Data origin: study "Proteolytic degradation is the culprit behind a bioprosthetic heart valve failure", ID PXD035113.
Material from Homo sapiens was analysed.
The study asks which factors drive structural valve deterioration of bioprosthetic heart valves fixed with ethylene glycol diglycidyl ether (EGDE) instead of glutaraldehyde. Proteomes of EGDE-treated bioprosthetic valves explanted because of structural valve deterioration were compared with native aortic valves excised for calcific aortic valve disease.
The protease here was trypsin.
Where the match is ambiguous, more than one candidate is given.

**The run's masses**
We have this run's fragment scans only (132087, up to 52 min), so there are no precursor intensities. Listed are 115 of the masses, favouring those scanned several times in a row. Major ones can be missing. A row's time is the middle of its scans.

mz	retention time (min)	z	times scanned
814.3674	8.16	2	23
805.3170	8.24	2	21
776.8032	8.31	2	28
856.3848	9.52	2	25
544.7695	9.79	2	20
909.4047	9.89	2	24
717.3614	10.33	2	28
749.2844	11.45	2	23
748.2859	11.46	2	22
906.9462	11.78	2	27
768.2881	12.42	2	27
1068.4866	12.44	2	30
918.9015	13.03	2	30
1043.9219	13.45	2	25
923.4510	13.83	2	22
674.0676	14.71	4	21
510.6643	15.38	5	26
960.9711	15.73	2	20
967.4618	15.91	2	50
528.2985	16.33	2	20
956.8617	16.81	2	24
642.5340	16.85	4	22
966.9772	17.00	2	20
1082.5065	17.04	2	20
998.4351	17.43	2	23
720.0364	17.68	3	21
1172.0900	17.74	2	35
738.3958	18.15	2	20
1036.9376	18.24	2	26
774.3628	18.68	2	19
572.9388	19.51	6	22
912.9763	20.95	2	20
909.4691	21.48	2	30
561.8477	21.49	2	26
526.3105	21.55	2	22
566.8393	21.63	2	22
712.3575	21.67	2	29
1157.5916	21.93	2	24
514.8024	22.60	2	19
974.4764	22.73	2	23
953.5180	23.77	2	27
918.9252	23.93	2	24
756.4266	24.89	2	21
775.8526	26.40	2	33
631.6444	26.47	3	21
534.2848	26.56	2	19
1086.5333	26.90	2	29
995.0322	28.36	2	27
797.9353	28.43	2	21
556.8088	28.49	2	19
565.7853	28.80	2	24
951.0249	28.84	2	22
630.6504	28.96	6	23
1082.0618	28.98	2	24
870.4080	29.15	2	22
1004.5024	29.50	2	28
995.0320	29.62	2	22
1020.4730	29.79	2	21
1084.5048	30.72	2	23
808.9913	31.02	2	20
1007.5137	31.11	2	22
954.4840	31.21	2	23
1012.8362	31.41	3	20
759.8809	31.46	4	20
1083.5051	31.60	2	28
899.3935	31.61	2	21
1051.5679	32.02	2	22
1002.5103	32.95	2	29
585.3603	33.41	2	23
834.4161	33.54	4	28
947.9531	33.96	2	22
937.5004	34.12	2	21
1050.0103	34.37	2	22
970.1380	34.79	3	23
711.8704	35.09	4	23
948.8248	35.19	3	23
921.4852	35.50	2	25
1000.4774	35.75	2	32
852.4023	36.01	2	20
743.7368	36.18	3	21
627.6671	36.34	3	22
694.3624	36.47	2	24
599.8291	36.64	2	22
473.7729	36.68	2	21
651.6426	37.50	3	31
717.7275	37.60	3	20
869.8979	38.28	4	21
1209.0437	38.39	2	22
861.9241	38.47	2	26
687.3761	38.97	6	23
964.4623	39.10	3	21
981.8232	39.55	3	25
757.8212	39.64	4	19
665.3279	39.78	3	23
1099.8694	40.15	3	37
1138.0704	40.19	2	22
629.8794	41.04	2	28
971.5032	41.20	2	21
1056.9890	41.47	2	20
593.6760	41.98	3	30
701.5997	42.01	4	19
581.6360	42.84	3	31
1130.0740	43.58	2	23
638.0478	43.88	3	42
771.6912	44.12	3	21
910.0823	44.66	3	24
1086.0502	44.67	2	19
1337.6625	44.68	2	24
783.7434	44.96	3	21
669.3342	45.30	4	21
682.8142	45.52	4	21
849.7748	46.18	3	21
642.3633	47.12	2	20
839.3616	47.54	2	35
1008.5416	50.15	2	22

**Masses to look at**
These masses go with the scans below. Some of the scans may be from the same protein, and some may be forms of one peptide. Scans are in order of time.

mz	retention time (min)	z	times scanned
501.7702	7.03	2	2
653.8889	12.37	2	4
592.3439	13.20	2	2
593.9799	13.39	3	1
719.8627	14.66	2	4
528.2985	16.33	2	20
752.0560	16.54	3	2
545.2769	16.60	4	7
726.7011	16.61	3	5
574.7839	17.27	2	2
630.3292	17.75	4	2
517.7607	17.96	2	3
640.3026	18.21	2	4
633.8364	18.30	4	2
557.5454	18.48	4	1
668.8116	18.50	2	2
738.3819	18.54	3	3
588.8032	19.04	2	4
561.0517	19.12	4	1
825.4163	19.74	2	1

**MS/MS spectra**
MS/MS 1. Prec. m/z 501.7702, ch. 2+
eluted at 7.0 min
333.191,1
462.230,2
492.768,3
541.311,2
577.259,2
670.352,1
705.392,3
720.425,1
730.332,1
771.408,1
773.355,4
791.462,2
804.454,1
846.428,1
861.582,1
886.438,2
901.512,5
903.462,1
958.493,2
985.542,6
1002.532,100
Likeliest peptide: VLGRDETGR
Certainty: good, 90%
Annotation: 333.191 (y3), 462.230 (y4), 577.259 (y5), 903.462 (y8), 541.311 (b5), 670.352 (b6), 771.408 (b7), 773.355 (y7-17), 886.438 (y8-17), 492.768 (precursor-18^2), 1002.532 (precursor)

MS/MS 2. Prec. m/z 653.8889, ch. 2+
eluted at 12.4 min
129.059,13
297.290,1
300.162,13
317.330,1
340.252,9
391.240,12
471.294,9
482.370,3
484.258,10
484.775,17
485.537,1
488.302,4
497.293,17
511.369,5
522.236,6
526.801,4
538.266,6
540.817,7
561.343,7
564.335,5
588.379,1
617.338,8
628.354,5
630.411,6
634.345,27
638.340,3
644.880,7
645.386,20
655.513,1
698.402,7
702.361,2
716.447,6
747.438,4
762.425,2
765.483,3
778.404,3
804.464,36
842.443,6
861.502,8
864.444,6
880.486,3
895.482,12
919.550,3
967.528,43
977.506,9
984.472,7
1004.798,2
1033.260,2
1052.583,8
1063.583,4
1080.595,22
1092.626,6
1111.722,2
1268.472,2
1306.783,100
Likeliest peptide: LLLYGLHHGKR
Certainty: firm, 99%
Annotation: 497.293 (y4), 634.345 (y5), 747.438 (y6), 804.464 (y7), 967.528 (y8), 484.258 (y8^2), 1080.595 (y9), 540.817 (y9^2), 617.338 (y5-17), 1063.583 (y9-17), 644.880 (precursor-18^2), 645.386 (precursor-17^2)

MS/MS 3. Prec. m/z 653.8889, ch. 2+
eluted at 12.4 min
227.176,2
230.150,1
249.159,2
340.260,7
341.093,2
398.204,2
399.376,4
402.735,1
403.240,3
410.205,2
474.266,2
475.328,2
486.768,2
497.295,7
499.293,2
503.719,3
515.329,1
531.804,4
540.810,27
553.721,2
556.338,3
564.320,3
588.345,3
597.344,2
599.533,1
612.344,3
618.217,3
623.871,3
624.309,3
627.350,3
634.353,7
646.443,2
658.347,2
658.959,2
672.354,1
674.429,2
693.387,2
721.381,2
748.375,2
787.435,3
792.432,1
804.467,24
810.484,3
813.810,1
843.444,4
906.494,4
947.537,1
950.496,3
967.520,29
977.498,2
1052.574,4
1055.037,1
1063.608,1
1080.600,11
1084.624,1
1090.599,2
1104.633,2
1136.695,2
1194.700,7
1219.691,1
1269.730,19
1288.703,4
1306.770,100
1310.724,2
Same precursor as scan 2 and at about the same time. The peaks in common include that scan's y4, y5, y7, y8, y9 and y9^2.
Likeliest peptide: LLLYGLHHGKR
Certainty: firm, 99%
Annotation: 497.295 (y4), 634.353 (y5), 804.467 (y7), 402.735 (y7^2), 967.520 (y8), 1080.600 (y9), 540.810 (y9^2), 597.344 (y10^2), 227.176 (b2), 340.260 (b3), 810.484 (b7), 947.537 (b8), 787.435 (y7-17), 950.496 (y8-17), 1306.770 (precursor)

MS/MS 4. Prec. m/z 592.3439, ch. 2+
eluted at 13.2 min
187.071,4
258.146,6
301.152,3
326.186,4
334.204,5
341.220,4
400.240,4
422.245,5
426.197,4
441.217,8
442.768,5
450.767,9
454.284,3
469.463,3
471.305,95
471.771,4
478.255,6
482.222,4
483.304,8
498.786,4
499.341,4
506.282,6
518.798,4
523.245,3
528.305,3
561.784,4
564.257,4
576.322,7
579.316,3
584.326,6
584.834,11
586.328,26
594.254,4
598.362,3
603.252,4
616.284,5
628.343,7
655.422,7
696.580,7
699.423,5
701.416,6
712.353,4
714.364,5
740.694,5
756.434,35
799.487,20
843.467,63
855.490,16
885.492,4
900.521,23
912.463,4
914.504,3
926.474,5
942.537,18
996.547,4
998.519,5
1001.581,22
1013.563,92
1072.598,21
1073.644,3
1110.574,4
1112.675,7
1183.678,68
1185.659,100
Likeliest peptide: AVAVSGLDPARK
Certainty: firm, 99%
Annotation: 471.305 (y4), 586.328 (y5), 699.423 (y6), 756.434 (y7), 843.467 (y8), 422.245 (y8^2), 942.537 (y9), 471.771 (y9^2), 1013.563 (y10), 341.220 (b4), 598.362 (b7), 454.284 (y4-17), 996.547 (y10-17), 498.786 (y10-17^2), 1183.678 (precursor), 258.146 (int. AVS)

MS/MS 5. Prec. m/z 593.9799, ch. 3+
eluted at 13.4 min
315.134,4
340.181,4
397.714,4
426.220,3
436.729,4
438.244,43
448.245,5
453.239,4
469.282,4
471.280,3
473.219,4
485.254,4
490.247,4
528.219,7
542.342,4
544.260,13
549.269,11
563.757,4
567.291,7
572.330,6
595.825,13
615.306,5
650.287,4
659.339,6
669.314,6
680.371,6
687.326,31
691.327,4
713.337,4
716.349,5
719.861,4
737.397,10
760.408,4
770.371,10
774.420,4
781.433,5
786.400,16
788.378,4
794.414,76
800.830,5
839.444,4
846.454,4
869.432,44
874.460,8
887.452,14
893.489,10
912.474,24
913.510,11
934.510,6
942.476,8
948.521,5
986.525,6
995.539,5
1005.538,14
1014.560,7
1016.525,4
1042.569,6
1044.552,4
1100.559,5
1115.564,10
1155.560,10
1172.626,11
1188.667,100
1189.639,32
Likeliest peptide: VGGKESEVTVGGLEPGHK
Certainty: firm, 99%
Annotation: 438.244 (y4), 567.291 (y5), 680.371 (y6), 737.397 (y7), 794.414 (y8), 397.714 (y8^2), 893.489 (y9), 719.861 (y14^2), 687.326 (b7), 786.400 (b8), 887.452 (b9), 986.525 (b10), 1100.559 (b12), 549.269 (y5-18), 453.239 (b5-18), 669.314 (b7-18), 869.432 (b9-18), 485.254 (b10-17^2), 659.339 (a7)

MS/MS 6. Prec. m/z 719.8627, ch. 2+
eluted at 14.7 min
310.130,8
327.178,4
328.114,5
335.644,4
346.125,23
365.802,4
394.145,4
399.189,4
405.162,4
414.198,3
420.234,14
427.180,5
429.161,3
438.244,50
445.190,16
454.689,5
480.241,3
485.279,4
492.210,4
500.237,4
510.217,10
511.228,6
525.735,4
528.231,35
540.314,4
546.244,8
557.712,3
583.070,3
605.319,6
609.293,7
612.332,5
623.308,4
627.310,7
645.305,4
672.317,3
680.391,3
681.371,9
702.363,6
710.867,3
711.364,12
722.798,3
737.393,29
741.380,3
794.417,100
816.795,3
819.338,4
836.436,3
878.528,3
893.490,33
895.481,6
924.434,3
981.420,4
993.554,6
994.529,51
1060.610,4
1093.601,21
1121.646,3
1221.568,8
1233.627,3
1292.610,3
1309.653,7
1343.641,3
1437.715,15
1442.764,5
Against scan 5, the neutral mass is about 341.21 Da lighter. Recurring here: that scan's y4, y7, y8 and y9. Shifted by that mass: scan 5's b7 to 346.125 (b3 here), b8 to 445.190 (b4 here), b9 to 546.244 (b5 here), b10 to 645.305 (b6 here).
Likeliest peptide: ESEVTVGGLEPGHK
Certainty: firm, 99%
Annotation: 438.244 (y4), 737.393 (y7), 794.417 (y8), 893.490 (y9), 994.529 (y10), 1093.601 (y11), 1309.653 (y13), 346.125 (b3), 445.190 (b4), 546.244 (b5), 645.305 (b6), 1292.610 (b13), 420.234 (y4-18), 328.114 (b3-18), 427.180 (b4-18), 528.231 (b5-18), 627.310 (b6-18), 710.867 (precursor-18^2)

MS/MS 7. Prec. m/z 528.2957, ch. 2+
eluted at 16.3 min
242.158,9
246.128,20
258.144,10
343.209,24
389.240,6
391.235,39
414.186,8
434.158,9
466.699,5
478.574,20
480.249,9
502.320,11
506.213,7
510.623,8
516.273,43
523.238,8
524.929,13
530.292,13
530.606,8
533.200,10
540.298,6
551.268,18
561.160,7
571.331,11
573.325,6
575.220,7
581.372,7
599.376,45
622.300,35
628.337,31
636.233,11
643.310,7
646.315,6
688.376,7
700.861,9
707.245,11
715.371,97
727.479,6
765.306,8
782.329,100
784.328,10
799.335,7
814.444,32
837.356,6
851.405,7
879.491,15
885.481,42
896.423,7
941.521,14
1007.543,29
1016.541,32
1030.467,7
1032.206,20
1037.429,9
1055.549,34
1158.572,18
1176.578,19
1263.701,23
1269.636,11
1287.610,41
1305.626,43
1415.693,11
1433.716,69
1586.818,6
Against scan 4, the neutral mass is about 128.10 Da lighter. Shifted by that mass: that scan's y4 to 343.209 (y3 here), y6 to 571.331 (y5 here), y7 to 628.337 (y6 here), y8 to 715.371 (y7 here), y9 to 814.444 (y8 here).
Likeliest peptide: AVAVSGLDPAR
Certainty: firm, 99%
Annotation: 343.209 (y3), 571.331 (y5), 628.337 (y6), 715.371 (y7), 814.444 (y8), 885.481 (y9)
Probably co-isolated: C(+57.02)LC(+57.02)AC(+57.02)PFK, 2+, precursor 528.23. Ions: 391.235 (y3), 551.268 (y4), 622.300 (y5), 782.329 (y6)

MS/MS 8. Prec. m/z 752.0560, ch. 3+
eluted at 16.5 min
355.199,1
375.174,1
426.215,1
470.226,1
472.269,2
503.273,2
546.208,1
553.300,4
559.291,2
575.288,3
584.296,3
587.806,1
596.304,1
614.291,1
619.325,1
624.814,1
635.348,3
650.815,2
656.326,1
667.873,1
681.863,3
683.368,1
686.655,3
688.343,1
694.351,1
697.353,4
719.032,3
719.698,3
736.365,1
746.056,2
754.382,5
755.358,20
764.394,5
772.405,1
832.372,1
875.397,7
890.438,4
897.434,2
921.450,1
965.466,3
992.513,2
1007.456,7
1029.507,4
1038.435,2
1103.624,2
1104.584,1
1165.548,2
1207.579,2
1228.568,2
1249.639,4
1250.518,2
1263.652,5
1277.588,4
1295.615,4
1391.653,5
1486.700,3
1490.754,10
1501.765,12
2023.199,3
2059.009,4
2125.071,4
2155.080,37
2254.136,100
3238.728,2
Likeliest peptide: VPGHEDRVTISGLEPDNKYK
Certainty: good, 90%
Annotation: 764.394 (y6), 1263.652 (y11), 1029.507 (y18^2), 2155.080 (y19), 719.032 (y19^3), 890.438 (b8), 1104.584 (b10), 596.304 (b11^2), 624.814 (b12^2), 1490.754 (b14), 587.806 (b11-17^2), 746.056 (precursor-18^3), 2254.136 (precursor)

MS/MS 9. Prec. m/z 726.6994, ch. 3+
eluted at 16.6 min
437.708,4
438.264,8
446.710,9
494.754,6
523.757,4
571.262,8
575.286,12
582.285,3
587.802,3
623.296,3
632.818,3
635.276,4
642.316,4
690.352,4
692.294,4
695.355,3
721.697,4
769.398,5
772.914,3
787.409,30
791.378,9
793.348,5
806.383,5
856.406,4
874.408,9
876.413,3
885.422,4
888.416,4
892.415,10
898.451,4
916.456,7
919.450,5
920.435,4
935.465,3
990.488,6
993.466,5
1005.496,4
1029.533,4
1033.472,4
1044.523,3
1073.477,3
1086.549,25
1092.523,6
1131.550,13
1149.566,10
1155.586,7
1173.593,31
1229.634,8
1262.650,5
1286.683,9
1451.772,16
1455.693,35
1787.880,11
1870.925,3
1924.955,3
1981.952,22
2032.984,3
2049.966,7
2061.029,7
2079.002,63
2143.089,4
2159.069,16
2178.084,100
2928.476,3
Likeliest peptide: VPGHEDGVTISGLEPDHKYK
Certainty: firm, 99%
Annotation: 438.264 (y3), 690.352 (y5), 787.409 (y6), 916.456 (y7), 1029.533 (y8), 1086.549 (y9), 1173.593 (y10), 1286.683 (y11), 1787.880 (y16), 1924.955 (y17), 642.316 (y17^3), 1981.952 (y18), 2079.002 (y19), 635.276 (b6), 692.294 (b7), 791.378 (b8), 892.415 (b9), 446.710 (b9^2), 1005.496 (b10), 1092.523 (b11), 1149.566 (b12), 575.286 (b12^2), 1262.650 (b13), 769.398 (y6-18), 898.451 (y7-18), 1155.586 (y10-18), 885.422 (y16-18^2), 2061.029 (y19-18), 874.408 (b9-18), 437.708 (b9-18^2), 1131.550 (b12-18), 2178.084 (precursor)

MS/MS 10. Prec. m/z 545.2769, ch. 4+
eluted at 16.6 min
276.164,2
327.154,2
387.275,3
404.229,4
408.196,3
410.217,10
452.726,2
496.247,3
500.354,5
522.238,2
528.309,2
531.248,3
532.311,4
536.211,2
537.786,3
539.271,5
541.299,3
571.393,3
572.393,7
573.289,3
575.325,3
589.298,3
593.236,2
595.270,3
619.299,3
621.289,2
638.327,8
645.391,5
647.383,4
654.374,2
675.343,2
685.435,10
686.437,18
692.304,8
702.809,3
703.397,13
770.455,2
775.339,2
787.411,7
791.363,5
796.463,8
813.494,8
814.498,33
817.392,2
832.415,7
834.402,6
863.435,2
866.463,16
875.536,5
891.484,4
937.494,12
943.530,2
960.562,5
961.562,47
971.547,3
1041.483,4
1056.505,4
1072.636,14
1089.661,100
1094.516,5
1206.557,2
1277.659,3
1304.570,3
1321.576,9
The same neutral mass as scan 9, in a different charge state and at about the same time. The peaks in common include scan 9's b7, b8 and y6.
Likeliest peptide: VPGHEDGVTISGLEPDHKYK
Certainty: tentative, 60%
Annotation: 575.325 (y4), 787.411 (y6), 496.247 (y18^4), 692.304 (b7), 791.363 (b8)

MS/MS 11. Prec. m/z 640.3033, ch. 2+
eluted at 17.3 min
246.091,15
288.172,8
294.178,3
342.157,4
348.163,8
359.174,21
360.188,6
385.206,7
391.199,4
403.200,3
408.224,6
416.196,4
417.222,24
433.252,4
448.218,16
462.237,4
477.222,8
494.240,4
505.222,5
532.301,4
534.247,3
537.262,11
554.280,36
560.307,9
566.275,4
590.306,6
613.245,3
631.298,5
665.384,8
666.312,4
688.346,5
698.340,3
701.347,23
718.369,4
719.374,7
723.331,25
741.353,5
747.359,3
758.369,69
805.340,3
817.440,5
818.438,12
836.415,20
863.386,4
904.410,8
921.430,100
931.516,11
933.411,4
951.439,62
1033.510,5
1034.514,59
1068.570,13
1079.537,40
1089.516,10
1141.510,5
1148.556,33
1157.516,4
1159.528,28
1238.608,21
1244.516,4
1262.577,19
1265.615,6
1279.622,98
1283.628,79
Likeliest peptide: MNLYGFHGGQR
Certainty: firm, 99%
Annotation: 417.222 (y4), 554.280 (y5), 701.347 (y6), 758.369 (y7), 921.430 (y8), 1034.514 (y9), 1148.556 (y10), 246.091 (b2), 359.174 (b3), 863.386 (b7), 904.410 (y8-17), 566.275 (y10-17^2), 631.298 (precursor-18^2), 342.157 (int. GFH), 391.199 (int. NLY), 448.218 (int. NLYG), 505.222 (int. YGFH)

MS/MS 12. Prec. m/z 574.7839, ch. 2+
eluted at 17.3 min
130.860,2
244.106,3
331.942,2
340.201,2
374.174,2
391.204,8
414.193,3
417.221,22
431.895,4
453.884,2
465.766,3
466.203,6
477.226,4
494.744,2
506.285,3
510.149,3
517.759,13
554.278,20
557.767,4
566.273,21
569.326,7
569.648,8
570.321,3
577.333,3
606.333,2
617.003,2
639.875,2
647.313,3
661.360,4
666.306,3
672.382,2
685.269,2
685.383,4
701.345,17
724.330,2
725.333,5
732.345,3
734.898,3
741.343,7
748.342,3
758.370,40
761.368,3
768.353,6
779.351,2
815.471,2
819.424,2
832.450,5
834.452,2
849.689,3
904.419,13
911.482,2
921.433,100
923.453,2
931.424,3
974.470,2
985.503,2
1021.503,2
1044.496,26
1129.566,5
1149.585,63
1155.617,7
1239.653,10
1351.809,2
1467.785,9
Relative to scan 11, this peptide measures about 131.04 Da lighter. Shared peaks include that scan's y4, y5, y6, y7 and y8. Moved by the same mass: scan 11's b7 to 732.345 (b6 here).
Likeliest peptide: NLYGFHGGQR
Certainty: firm, 99%
Annotation: 417.221 (y4), 554.278 (y5), 701.345 (y6), 758.370 (y7), 921.433 (y8), 517.759 (y9^2), 732.345 (b6), 741.343 (y7-17), 374.174 (b3-17), 566.273 (precursor-17^2)

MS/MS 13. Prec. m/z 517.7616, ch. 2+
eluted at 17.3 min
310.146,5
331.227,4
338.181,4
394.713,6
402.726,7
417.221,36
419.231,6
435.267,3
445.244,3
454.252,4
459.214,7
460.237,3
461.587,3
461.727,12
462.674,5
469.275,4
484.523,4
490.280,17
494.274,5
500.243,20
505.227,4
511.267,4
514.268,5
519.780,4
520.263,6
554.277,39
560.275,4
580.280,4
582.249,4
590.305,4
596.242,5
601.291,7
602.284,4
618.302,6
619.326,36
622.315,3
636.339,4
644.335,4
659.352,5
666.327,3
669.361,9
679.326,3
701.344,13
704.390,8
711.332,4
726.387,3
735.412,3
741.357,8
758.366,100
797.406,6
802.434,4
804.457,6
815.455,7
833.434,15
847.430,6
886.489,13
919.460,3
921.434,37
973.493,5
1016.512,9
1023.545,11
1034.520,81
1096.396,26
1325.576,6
Relative to scan 12, the neutral mass is about 114.04 Da lighter. Recurring here: that scan's y4, y5, y6, y7 and y8. Shifted by that mass: that scan's b6 to 618.302 (b5 here).
Likeliest peptide: LYGFHGGQR
Certainty: firm, 99%
Annotation: 417.221 (y4), 554.277 (y5), 701.344 (y6), 758.366 (y7), 921.434 (y8), 618.302 (b5), 590.305 (a5), 1034.520 (precursor)

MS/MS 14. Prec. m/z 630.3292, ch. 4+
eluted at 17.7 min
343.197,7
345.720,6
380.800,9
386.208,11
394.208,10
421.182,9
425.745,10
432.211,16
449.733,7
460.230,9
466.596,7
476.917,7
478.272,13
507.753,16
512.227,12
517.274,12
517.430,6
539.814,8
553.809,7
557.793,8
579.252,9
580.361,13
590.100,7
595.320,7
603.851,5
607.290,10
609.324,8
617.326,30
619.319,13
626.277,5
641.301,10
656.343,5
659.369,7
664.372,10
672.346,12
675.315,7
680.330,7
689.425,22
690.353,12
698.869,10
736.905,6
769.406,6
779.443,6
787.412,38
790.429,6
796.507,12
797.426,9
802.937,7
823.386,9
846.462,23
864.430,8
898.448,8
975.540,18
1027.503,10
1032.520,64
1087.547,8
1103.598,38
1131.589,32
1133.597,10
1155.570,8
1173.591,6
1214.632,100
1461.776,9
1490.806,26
Likeliest peptide: AVRVPGHEEGVTISGLEPDHKYK
Certainty: good, 90%
Annotation: 690.353 (y5), 787.412 (y6), 394.208 (y6^2), 1173.591 (y10), 580.361 (b6), 846.462 (b8), 1032.520 (b10), 1131.589 (b11), 672.346 (y5-18), 769.406 (y6-18), 898.448 (y7-18), 1155.570 (y10-18), 1087.547 (y20-18^2), 507.753 (b10-18^2), 557.793 (b11-17^2), 1214.632 (b12-18), 1103.598 (a11), 421.182 (int. PGHE), 641.301 (int. PDHKY)

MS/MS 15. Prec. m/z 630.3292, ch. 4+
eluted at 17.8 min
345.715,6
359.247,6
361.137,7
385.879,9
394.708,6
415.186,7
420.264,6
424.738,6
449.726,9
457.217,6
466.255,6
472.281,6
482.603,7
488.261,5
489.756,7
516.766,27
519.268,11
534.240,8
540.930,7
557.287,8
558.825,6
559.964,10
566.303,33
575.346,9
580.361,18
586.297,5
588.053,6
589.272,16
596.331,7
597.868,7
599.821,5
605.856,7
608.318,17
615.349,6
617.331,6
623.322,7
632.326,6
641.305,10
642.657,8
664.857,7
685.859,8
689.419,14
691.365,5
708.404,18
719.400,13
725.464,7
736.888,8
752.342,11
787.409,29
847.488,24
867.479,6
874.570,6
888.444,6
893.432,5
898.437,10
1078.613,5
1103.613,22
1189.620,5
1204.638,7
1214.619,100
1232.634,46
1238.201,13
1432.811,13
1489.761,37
Likeliest peptide: AVRVPGHEEGVTISGLEPDHKYK
Certainty: good, 90%
Annotation: 787.409 (y6), 580.361 (b6), 488.261 (b9^2), 516.766 (b10^2), 566.303 (b11^2), 1232.634 (b12), 1489.761 (b15), 420.264 (y3-18), 898.437 (y7-18), 449.726 (y7-18^2), 685.859 (y12-17^2), 557.287 (b11-18^2), 1214.619 (b12-18), 608.318 (b12-17^2), 664.857 (b13-17^2), 736.888 (b15-17^2), 415.186 (int. EEGV), 641.305 (int. PDHKY)

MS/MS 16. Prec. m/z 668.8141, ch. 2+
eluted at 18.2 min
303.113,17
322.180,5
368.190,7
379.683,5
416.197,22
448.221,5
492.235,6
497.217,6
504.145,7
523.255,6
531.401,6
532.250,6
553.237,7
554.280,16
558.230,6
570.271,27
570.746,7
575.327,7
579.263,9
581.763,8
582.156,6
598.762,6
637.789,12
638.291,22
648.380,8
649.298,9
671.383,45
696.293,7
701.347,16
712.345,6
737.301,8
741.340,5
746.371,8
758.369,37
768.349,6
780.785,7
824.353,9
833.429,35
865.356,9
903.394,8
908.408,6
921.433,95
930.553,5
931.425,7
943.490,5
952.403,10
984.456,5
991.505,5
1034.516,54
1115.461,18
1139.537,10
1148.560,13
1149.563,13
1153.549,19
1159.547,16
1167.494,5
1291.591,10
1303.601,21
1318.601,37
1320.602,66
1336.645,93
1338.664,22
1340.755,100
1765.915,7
Relative to scan 11, the neutral mass is about 57.02 Da heavier. Recurring here: that scan's y5, y6, y7, y8, y9 and y10. Moved by the same mass: that scan's b2 to 303.113, b3 to 416.197.
Likeliest peptide: M(+57.02)NLYGFHGGQR
Certainty: tentative, 50%
Other possibilities: (+57.02)-MNLYGFHGGQR [tentative, 40%]
Annotation (best match): 554.280 (y5), 701.347 (y6), 758.369 (y7), 921.433 (y8), 1034.516 (y9), 1148.560 (y10), 303.113 (b2), 416.197 (b3), 579.263 (b4), 581.763 (b10^2), 741.340 (y7-17), 448.221 (int. NLYG), 1149.563 (y10 13C)

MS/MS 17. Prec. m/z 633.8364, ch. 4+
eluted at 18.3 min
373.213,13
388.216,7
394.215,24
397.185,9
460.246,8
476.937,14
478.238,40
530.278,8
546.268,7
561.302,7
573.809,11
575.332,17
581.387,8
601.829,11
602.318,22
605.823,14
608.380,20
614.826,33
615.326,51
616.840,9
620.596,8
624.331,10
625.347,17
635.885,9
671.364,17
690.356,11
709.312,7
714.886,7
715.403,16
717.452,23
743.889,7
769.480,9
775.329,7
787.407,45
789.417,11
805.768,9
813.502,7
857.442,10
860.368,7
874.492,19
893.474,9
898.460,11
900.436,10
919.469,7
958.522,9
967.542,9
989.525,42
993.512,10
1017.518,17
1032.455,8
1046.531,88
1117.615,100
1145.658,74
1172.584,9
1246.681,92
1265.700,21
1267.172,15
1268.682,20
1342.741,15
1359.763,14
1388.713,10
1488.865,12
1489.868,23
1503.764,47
Relative to scan 9, the neutral mass is about 354.24 Da heavier. The peaks in common include that scan's y5 and y6. Shifted by that mass: that scan's b6 to 989.525 (b9 here), b7 to 1046.531 (b10 here), b10 to 1359.763 (b13 here).
Likeliest peptide: VVRVPGHEDGVTISGLEPDHKYK
Certainty: good, 90%
Annotation: 575.332 (y4), 690.356 (y5), 787.407 (y6), 394.215 (y6^2), 743.889 (y13^2), 608.380 (b6), 874.492 (b8), 989.525 (b9), 1046.531 (b10), 1359.763 (b13), 1503.764 (b15), 1268.682 (y11-18), 614.826 (b12-18^2), 615.326 (b12-17^2), 671.364 (b13-18^2), 714.886 (b14-18^2), 478.238 (int. PDHK)

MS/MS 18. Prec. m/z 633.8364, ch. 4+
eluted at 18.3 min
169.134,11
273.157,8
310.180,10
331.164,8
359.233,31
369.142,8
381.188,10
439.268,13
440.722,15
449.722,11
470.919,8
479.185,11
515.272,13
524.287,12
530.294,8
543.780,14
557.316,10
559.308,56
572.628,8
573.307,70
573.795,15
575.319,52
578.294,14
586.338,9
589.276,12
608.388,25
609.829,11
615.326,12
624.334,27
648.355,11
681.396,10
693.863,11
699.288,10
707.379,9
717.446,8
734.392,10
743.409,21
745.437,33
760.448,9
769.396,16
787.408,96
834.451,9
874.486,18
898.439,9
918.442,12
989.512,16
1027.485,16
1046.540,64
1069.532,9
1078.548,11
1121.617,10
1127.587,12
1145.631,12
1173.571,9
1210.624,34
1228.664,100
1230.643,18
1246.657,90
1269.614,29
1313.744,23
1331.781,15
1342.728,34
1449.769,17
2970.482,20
The same precursor as scan 17 and at about the same time. The peaks in common include scan 17's b6, b8, b9, b10, y4 and y6.
Likeliest peptide: VVRVPGHEDGVTISGLEPDHKYK
Certainty: firm, 99%
Annotation: 310.180 (y2), 575.319 (y4), 787.408 (y6), 515.272 (y8^2), 543.780 (y9^2), 1173.571 (y10), 608.388 (b6), 745.437 (b7), 874.486 (b8), 989.512 (b9), 1046.540 (b10), 573.307 (b11^2), 1246.657 (b12), 557.316 (y4-18), 769.396 (y6-18), 898.439 (y7-18), 449.722 (y7-18^2), 1069.532 (y9-17), 578.294 (y10-18^2), 1127.587 (b11-18), 615.326 (b12-17^2), 1342.728 (b13-17), 717.446 (a7), 381.188 (int. DHK), 479.185 (int. EPDH)

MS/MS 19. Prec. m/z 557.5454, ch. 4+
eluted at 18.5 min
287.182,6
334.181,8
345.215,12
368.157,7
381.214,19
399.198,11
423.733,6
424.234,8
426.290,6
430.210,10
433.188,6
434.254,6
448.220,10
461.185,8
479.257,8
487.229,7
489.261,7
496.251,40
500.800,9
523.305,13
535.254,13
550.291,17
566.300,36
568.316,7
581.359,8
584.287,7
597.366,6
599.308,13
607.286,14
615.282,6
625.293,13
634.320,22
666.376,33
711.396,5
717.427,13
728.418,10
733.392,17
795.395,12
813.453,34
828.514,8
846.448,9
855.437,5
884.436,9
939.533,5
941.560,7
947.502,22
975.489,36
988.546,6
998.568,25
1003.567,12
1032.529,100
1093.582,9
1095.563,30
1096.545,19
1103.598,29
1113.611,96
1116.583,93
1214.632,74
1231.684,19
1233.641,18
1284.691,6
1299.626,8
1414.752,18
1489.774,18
Likeliest peptide: AVRVPGHEEGVTISGLEPDHK
Certainty: good, 90%
Annotation: 399.198 (y3), 496.251 (y4), 625.293 (y5), 795.395 (y7), 1096.545 (y10), 634.320 (y18^3), 426.290 (b4), 717.427 (b7), 846.448 (b8), 423.733 (b8^2), 975.489 (b9), 1032.529 (b10), 566.300 (b11^2), 1489.774 (b15), 607.286 (y5-18), 489.261 (y9-18^2), 479.257 (b9-18^2), 1214.632 (b12-18), 1414.752 (b14-18), 947.502 (a9)

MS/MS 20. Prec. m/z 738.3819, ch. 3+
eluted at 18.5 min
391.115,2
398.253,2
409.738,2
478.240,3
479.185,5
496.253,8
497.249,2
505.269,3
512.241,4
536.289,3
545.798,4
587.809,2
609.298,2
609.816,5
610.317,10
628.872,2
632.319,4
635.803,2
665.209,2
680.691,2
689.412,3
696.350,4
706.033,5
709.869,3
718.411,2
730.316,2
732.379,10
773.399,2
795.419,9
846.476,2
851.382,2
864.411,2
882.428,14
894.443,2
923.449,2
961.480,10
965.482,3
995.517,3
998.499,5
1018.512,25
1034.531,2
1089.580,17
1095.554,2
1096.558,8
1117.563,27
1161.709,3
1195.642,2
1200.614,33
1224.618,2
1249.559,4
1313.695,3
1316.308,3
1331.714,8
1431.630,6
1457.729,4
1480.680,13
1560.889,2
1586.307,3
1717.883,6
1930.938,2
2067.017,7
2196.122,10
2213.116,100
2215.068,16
Likeliest peptide: AVRVPGHEDGVTISGLEPDHK
Certainty: firm, 99%
Annotation: 496.253 (y4), 882.428 (y8), 995.517 (y9), 1096.558 (y10), 1195.642 (y11), 894.443 (y17^2), 961.480 (b9), 1018.512 (b10), 1117.563 (b11), 609.816 (b12^2), 1331.714 (b13), 709.869 (b14^2), 1717.883 (b17), 965.482 (b19^2), 2067.017 (b20), 478.240 (y4-18), 864.411 (y8-18), 1200.614 (b12-18), 1313.695 (b13-18), 1457.729 (b15-18), 1089.580 (a11), 732.379 (precursor-18^3), 2213.116 (precursor), 479.185 (int. EPDH)

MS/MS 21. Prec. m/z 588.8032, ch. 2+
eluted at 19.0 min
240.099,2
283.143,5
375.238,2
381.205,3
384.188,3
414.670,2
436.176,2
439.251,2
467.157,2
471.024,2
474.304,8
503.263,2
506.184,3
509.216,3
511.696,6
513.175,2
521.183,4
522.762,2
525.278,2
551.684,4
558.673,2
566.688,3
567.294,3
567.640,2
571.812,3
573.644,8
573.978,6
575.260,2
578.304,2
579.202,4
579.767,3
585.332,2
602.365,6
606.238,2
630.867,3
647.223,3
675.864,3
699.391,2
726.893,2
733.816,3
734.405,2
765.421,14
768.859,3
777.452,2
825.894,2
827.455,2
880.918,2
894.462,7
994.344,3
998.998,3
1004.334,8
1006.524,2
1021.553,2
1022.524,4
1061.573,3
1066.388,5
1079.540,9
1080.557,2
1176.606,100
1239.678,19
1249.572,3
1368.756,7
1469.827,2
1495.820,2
Likeliest peptide: PGQEYQVTVR
Certainty: firm, 99%
Annotation: 375.238 (y3), 474.304 (y4), 602.365 (y5), 765.421 (y6), 894.462 (y7), 1022.524 (y8), 1079.540 (y9), 283.143 (b3), 585.332 (y5-17), 503.263 (y8-17^2), 1176.606 (precursor)

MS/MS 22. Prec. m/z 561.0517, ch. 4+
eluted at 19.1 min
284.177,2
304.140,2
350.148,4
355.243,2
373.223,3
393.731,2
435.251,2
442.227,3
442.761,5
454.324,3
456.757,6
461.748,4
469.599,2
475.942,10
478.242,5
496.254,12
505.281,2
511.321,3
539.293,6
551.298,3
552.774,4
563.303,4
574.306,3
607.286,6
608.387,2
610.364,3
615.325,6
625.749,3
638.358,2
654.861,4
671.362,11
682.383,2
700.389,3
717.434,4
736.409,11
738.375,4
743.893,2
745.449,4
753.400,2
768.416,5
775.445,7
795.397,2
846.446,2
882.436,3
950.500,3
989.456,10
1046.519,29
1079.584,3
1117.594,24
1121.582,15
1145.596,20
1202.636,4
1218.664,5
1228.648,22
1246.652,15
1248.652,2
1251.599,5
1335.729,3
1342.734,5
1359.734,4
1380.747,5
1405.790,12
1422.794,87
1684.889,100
Against scan 17, this peptide measures about 291.14 Da lighter. Shared peaks include that scan's b6, b10 and b13.
Likeliest peptide: VVRVPGHEDGVTISGLEPDHK
Certainty: good, 90%
Annotation: 284.177 (y2), 496.254 (y4), 738.375 (y6), 795.397 (y7), 882.436 (y8), 355.243 (b3), 608.387 (b6), 745.449 (b7), 373.223 (b7^2), 1046.519 (b10), 1145.596 (b11), 1246.652 (b12), 1359.734 (b13), 478.242 (y4-18), 607.286 (y5-18), 304.140 (y5-18^2), 1228.648 (b12-18), 615.325 (b12-17^2), 1342.734 (b13-17), 671.362 (b13-18^2), 743.893 (b15-17^2)

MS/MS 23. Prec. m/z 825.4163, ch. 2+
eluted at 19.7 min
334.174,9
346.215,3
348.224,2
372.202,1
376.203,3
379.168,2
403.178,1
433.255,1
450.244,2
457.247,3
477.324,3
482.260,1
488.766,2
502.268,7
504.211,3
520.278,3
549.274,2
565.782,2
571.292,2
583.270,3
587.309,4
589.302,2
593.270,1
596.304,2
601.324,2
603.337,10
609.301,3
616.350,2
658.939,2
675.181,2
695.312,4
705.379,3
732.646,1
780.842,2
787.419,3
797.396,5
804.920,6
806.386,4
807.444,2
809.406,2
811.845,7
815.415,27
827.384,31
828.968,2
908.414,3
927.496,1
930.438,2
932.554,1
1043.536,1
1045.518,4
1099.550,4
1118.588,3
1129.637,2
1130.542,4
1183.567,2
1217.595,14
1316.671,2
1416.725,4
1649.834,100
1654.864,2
Likeliest peptide: SFVVSSLDPDHKYR
Certainty: firm, 99%
Annotation: 603.337 (y4), 815.415 (y6), 930.438 (y7), 1043.536 (y8), 1130.542 (y9), 565.782 (y9^2), 1217.595 (y10), 609.301 (y10^2), 1316.671 (y11), 334.174 (b3), 520.278 (b5), 797.396 (y6-18), 502.268 (b5-18), 589.302 (b6-18), 1649.834 (precursor), 346.215 (int. FVV)

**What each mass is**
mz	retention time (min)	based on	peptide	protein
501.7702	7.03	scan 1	VLGRDETGR	TNXB
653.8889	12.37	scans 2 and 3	LLLYGLHHGKR	TNXB
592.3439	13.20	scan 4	AVAVSGLDPARK	TNXB
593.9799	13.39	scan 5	VGGKESEVTVGGLEPGHK	TNXB
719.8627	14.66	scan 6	ESEVTVGGLEPGHK	TNXB
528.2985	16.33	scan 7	AVAVSGLDPAR	TNXB
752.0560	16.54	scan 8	VPGHEDRVTISGLEPDNKYK	TNXB
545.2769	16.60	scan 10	VPGHEDGVTISGLEPDHKYK (uncertain)	TNXB, if the peptide is right
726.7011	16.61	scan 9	VPGHEDGVTISGLEPDHKYK	TNXB
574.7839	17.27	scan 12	NLYGFHGGQR	TNXB
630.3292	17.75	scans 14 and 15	AVRVPGHEEGVTISGLEPDHKYK	TNXB
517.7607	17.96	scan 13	LYGFHGGQR	TNXB
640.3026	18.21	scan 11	MNLYGFHGGQR	TNXB
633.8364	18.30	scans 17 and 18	VVRVPGHEDGVTISGLEPDHKYK	TNXB
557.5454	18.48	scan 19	AVRVPGHEEGVTISGLEPDHK	TNXB
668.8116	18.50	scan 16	M(+57.02)NLYGFHGGQR (site uncertain)	TNXB
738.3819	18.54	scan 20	AVRVPGHEDGVTISGLEPDHK	TNXB
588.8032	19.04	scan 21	PGQEYQVTVR	TNXB
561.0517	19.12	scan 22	VVRVPGHEDGVTISGLEPDHK	TNXB
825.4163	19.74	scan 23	SFVVSSLDPDHKYR	TNXB

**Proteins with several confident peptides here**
- Scans 1, 2, 3, 4, 5, 6, 7, 8, 9, 11, 12, 13, 14, 15, 16, 17, 18, 19, 20, 21, 22 and 23: 18 peptides of Tenascin-X (TNXB, P22105). These scans cover residues 812-821, 968-976, 1211-1224, 1418-1435, 1842-1852, 2030-2063, 2237-2259, 2349-2368, 2887-2909 and 3314-3325 of its 4244 residues. Scan 10 may belong here too.